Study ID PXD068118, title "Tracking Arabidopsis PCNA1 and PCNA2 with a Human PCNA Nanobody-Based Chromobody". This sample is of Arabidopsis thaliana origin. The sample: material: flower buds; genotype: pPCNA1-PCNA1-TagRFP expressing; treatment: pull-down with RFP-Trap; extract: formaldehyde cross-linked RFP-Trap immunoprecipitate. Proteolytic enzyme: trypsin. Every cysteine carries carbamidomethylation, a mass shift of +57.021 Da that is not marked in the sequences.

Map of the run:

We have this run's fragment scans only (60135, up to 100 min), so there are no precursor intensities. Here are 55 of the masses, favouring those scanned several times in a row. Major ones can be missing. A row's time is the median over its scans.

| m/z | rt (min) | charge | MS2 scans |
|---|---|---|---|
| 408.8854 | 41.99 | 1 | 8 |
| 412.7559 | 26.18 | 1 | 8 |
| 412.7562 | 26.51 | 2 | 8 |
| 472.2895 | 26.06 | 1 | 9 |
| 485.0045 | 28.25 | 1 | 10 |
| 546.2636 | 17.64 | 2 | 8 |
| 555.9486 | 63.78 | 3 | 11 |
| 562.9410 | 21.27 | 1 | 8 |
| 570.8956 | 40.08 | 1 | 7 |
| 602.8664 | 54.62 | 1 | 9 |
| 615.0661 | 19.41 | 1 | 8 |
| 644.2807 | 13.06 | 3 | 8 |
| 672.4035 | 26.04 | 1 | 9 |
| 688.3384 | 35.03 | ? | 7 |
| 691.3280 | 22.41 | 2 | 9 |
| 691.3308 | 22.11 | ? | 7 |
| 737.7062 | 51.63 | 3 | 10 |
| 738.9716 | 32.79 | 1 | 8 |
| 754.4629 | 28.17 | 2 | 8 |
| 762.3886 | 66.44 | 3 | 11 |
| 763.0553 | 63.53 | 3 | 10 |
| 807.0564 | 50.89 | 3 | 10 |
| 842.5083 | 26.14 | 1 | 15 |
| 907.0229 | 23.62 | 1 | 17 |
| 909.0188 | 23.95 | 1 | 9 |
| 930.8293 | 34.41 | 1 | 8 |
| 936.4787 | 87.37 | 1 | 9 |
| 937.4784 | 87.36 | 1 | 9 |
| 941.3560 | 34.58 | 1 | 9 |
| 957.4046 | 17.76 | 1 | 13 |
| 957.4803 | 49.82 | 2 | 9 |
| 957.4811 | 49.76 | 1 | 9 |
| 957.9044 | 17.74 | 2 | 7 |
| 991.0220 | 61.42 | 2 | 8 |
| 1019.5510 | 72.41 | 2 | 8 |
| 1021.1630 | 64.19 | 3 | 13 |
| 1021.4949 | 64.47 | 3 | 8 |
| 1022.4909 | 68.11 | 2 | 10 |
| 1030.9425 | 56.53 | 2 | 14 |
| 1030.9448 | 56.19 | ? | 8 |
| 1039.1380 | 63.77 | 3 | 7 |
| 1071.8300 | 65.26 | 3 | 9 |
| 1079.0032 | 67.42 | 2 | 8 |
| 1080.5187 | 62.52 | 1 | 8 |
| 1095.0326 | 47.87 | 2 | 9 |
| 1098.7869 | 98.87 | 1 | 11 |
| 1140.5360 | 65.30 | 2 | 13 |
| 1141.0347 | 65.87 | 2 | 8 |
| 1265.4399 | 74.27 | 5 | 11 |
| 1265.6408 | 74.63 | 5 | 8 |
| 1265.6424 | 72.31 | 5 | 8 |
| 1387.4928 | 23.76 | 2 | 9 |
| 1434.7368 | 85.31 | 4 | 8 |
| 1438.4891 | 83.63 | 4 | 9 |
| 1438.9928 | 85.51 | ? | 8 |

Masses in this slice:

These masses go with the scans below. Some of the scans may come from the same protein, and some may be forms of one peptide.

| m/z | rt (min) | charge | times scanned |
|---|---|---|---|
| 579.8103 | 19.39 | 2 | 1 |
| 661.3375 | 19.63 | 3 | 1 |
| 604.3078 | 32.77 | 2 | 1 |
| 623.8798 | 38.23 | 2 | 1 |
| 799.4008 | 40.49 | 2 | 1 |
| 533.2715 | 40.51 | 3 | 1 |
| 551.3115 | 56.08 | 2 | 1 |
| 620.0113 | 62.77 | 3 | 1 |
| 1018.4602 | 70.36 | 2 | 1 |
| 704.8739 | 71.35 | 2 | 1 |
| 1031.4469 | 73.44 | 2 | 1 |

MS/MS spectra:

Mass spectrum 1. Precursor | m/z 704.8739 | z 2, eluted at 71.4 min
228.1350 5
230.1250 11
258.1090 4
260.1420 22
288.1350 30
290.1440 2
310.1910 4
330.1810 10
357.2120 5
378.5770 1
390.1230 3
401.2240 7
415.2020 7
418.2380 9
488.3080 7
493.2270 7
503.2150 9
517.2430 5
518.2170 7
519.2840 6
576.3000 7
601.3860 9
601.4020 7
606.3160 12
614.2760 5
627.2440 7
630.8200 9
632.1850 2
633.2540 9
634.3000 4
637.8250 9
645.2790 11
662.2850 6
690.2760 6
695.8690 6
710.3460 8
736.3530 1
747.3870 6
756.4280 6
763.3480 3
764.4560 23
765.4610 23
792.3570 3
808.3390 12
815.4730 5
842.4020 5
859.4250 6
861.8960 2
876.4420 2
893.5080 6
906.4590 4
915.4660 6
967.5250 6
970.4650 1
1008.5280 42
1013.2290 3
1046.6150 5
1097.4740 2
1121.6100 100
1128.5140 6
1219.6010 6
Identified fragments: 1121.6100 y9, 1008.5280 y8, 288.1350 b2, 764.4560 y6, 765.4610 y6 M+1, 260.1420 a2, 808.3390 b6, 645.2790 b5, 601.3860 y5, 488.3080 y4, 401.2240 b3, 519.2840 EYLL internal, 893.5080 y7, 695.8690 parent-H2O^2, 357.2120 y3-H2O
Top candidate: TWIDEYLLEVK, probability 99%

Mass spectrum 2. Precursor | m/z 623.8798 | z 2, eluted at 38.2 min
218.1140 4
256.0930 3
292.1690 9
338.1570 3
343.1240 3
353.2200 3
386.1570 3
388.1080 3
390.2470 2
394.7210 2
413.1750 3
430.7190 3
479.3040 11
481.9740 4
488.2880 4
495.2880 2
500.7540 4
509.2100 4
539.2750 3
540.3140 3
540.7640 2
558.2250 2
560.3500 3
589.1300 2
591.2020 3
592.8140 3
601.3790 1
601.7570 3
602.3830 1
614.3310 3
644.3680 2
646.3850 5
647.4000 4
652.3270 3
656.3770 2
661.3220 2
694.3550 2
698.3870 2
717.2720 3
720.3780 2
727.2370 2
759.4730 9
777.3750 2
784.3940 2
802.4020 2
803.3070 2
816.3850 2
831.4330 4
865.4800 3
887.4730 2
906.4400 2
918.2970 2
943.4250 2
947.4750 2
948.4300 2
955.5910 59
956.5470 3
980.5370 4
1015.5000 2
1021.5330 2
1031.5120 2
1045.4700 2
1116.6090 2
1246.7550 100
Identified fragments: 1246.7550 parent, 955.5910 y9, 292.1690 b2, 759.4730 y7, 646.3850 y6, 488.2880 b4, 601.3790 b5
Top candidate: YKPVISGIITR, probability 85%

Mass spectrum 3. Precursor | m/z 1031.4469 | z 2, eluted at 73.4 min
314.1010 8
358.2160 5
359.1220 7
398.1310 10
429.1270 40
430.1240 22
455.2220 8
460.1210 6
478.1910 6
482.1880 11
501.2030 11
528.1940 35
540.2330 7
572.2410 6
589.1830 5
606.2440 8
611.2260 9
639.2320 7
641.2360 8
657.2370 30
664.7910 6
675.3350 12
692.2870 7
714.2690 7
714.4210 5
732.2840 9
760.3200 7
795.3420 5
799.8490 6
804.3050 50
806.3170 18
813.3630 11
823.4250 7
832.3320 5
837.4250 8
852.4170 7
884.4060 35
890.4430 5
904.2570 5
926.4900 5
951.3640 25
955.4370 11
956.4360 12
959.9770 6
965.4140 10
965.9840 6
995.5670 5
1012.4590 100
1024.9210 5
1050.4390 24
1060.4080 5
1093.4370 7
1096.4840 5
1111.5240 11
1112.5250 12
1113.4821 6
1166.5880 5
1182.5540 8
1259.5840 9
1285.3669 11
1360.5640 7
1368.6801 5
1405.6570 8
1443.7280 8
Identified fragments: 1012.4590 y10, 804.3050 b7, 429.1270 b4, 884.4060 y8, 528.1940 b5, 657.2370 b6, 951.3640 b8, 1050.4390 b9, 956.4360 y9 M+1, 1112.5250 y11 M+1, 1111.5240 y11, 955.4370 y9, 813.3630 y7, 314.1010 b3, 1405.6570 y13, 639.2320 b6-H2O, 795.3420 y7-H2O
Top candidate: (+26)-DGDDVEFFVGAASEEFSSK, probability 90%

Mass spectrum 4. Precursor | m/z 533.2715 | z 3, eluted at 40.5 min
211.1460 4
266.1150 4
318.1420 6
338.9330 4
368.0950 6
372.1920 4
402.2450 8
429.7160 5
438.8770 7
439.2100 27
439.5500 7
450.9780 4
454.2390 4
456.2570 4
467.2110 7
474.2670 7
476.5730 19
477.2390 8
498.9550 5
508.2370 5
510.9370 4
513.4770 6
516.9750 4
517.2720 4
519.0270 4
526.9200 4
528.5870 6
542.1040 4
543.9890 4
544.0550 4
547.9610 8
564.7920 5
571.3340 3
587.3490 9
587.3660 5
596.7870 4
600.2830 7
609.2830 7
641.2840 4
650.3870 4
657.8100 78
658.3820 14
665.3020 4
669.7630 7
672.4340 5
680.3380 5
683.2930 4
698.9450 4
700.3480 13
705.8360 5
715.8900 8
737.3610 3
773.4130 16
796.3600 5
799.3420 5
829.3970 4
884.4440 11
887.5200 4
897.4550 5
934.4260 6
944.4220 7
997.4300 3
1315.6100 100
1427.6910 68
Identified fragments: 657.8100 y11^2, 1427.6910 y12, 476.5730 y12^3, 402.2450 y3, 600.2830 y10-H2O^2, 609.2830 y10^2, 438.8770 y11^3, 705.8360 y12-NH3^2, 680.3380 y5, 517.2720 y4
Top candidate: GILPEGVHDYDLNR, probability 90%

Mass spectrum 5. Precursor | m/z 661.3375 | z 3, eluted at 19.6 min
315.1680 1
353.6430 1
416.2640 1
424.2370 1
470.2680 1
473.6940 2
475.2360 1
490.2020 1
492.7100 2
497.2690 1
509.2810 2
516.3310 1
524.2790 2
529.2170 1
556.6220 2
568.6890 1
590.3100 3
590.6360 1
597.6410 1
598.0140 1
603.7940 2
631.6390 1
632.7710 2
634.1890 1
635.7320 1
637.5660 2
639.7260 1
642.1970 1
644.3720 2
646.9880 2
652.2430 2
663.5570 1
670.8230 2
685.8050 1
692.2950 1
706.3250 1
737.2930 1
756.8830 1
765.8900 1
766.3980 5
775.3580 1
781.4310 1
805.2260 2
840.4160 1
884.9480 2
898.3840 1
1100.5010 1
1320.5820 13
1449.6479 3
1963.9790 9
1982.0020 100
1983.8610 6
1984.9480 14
Identified fragments: 1982.0020 parent, 1449.6479 b13-H2O, 644.3720 y5, 884.9480 y15^2, 416.2640 y3, 756.8830 y13-H2O^2, 765.8900 y13^2, 706.3250 b7-H2O, 840.4160 b15^2, 315.1680 b3, 775.3580 b14-NH3^2
Top candidate: VNTHASNLEDEKEVLQR, probability 90%

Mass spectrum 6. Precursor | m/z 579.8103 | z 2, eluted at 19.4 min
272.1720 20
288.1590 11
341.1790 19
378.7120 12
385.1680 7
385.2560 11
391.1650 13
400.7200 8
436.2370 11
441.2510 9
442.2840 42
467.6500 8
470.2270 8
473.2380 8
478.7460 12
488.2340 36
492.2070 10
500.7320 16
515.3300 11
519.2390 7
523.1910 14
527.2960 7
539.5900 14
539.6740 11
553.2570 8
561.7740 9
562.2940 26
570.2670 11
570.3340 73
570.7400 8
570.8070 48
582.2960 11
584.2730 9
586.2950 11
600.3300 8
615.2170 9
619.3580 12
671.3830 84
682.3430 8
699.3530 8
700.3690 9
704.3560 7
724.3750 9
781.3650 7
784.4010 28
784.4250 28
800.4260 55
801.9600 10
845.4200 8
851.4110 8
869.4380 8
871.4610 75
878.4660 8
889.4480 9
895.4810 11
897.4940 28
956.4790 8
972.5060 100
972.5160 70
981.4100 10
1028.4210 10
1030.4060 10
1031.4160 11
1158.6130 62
Identified fragments: 972.5060 y9, 671.3830 y6, 871.4610 y8, 570.3340 y5, 1158.6130 parent, 800.4260 y7, 570.8070 parent-H2O^2, 442.2840 y4, 488.2340 b5, 272.1720 y2, 341.1790 b4-H2O, 385.2560 y3, 288.1590 b3, 436.2370 y8^2, 470.2270 b5-H2O, 869.4380 b9-H2O, 400.7200 y7^2, 527.2960 y10-H2O^2
Top candidate: SVTAETQGLPR, probability 99%

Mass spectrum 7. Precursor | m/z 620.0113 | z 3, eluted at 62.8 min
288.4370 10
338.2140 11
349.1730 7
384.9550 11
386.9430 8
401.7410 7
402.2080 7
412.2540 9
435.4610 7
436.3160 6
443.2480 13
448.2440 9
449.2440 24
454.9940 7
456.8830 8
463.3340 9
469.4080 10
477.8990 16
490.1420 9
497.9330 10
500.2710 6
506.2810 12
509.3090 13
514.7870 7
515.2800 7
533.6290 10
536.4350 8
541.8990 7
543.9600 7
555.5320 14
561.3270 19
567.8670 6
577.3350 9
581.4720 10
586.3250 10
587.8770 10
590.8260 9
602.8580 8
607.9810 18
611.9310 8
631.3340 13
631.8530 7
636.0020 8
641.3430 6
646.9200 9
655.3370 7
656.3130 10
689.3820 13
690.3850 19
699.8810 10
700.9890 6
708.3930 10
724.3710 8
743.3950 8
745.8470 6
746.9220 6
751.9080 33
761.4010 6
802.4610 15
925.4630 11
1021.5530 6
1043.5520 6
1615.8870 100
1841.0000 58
Identified fragments: 1615.8870 y15, 751.9080 y14^2, 561.3270 y5, 802.4610 y7, 689.3820 y6, 443.2480 b4, 338.2140 b3-H2O, 925.4630 b9-H2O, 708.3930 y13^2, 699.8810 y13-NH3^2, 448.2440 y4, 412.2540 GLLQ internal, 743.3950 y14-NH3^2, 349.1730 y3, 401.7410 y7^2, 500.2710 b5, 746.9220 b14-NH3^2
Top candidate: ELLSGEKEGLLQLVSDK, probability 99%

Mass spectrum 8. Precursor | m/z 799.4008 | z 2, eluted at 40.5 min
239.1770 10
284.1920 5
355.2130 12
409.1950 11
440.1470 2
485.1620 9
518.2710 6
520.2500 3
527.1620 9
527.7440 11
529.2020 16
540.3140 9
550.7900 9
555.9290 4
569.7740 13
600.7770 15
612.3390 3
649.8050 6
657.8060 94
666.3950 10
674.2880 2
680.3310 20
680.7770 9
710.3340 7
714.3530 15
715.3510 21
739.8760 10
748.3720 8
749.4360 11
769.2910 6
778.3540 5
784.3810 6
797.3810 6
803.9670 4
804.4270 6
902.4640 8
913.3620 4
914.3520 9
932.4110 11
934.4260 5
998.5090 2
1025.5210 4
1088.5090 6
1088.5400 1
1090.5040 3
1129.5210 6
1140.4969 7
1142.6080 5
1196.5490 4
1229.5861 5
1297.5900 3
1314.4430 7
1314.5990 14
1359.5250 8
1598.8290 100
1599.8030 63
Identified fragments: 657.8060 y11^2, 680.3310 y5, 714.3530 y12^2, 600.7770 y10-NH3^2, 1314.5990 y11, 932.4110 y7, 666.3950 b7, 1088.5090 y9, 284.1920 b3, 1196.5490 b11, 520.2500 PEGVH internal, 1297.5900 y11-NH3
Top candidate: GILPEGVHDYDLNR, probability 90%

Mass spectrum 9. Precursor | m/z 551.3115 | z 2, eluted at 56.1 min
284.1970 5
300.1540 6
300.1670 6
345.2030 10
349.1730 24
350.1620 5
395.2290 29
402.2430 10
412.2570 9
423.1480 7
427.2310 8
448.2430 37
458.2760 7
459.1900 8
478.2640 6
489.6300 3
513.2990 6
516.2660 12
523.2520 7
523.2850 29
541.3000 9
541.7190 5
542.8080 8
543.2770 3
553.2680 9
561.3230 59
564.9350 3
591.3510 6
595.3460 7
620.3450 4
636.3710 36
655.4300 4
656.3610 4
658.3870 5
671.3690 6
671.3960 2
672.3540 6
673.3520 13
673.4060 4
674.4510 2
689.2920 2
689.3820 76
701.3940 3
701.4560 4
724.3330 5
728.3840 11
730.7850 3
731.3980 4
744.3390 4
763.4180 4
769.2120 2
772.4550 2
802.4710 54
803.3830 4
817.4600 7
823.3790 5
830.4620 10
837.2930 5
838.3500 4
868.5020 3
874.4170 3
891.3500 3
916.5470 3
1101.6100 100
Against scan 7, the neutral mass is about 756.40 Da lighter. The peaks in common include scan 7's y3, y4, y5, y6 and y7.
Identified fragments: 1101.6100 parent, 689.3820 y6, 561.3230 y5, 802.4710 y7, 448.2430 y4, 636.3710 b6-H2O, 395.2290 b4-H2O, 523.2850 b5-H2O, 349.1730 y3, 412.2570 GLLQ internal, 541.3000 b5, 542.8080 parent-NH3^2, 458.2760 y8^2, 672.3540 y6-NH3, 300.1540 b3, 671.3690 y6-H2O, 284.1970 GLL internal
Top candidate: EGLLQLVSDK, probability 99%

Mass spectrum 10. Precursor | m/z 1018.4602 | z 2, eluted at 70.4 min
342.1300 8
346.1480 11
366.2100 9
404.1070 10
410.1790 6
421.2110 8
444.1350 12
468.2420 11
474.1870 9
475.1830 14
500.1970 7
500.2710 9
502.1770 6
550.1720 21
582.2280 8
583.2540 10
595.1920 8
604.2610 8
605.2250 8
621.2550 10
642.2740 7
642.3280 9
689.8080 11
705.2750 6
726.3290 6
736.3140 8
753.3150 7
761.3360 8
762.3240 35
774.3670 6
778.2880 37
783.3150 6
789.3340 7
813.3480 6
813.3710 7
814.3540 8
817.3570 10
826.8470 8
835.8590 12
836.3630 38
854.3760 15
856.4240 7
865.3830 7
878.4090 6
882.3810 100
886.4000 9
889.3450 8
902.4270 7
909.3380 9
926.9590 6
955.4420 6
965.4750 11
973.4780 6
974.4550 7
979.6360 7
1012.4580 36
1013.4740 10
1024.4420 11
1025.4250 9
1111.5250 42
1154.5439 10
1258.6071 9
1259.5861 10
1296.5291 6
Relative to scan 3, the neutral mass is about 25.97 Da lighter. Shared peaks include scan 3's y7, y9, y10 and y11.
Identified fragments: 1111.5250 y11, 778.2880 b7, 1012.4580 y10, 468.2420 y4, 1024.4420 b9, 1258.6071 y12, 813.3710 y7, 502.1770 b5, 955.4420 y9, 726.3290 y6
Top candidate: DGDDVEFFVGAASEEFSSK, probability 90%

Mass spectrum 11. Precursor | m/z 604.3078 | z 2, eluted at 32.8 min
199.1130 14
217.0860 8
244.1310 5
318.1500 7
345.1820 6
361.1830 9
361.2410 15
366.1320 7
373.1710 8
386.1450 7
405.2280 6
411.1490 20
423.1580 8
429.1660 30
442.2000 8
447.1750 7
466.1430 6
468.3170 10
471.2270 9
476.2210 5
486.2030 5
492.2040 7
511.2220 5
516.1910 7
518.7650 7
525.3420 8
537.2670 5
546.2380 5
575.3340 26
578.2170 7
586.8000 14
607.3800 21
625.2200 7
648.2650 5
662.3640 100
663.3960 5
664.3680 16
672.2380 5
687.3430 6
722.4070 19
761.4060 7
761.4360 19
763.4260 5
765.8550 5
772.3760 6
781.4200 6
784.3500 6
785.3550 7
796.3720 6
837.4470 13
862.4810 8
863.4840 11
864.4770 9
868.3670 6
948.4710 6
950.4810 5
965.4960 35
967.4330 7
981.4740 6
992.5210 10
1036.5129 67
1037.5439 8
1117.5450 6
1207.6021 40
Identified fragments: 662.3640 y6, 1207.6021 parent, 429.1660 b4-H2O, 575.3340 y5, 761.4360 y7, 862.4810 y8, 217.0860 b2, 447.1750 b4, 405.2280 y3, 244.1310 VSG internal, 546.2380 b5
Top candidate: ESETVSGLMVR, probability 99%

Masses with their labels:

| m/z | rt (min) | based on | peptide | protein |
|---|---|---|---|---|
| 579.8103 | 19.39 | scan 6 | SVTAETQGLPR | RNC1 |
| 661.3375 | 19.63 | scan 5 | VNTHASNLEDEKEVLQR | MFP1 |
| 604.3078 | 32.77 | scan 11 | ESETVSGLMVR | hypothetical protein (A0A7G2F853) |
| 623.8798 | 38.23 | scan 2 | YKPVISGIITR | Uncharacterized protein (F4HXM8) |
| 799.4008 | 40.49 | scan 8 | GILPEGVHDYDLNR | Uncharacterized protein (F4HXM8) |
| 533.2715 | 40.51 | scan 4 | GILPEGVHDYDLNR | Uncharacterized protein (F4HXM8) |
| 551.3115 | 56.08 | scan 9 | EGLLQLVSDK | APX1 |
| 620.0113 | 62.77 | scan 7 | ELLSGEKEGLLQLVSDK | APX1 |
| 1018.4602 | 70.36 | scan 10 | DGDDVEFFVGAASEEFSSK | Uncharacterized protein (F4HXM8) |
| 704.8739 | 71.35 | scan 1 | TWIDEYLLEVK | RNC1 |
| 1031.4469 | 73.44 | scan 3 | (+26)-DGDDVEFFVGAASEEFSSK | Uncharacterized protein (F4HXM8) |

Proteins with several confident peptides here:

- Scans 1 and 6: 2 peptides of Ribonuclease III domain-containing protein RNC1, chloroplastic (RNC1, Q9SZV0). These scans cover residues 53-63 and 135-145 of its 537 residues.
- Scans 2, 3, 4, 8 and 10: 3 peptides of Uncharacterized protein (At1g02813, F4HXM8). These scans cover residues 37-50, 74-84 and 110-128 of its 149 residues.
- Scans 7 and 9: 2 peptides of L-ascorbate peroxidase 1, cytosolic (APX1, Q05431). These scans cover residues 193-209 of its 250 residues.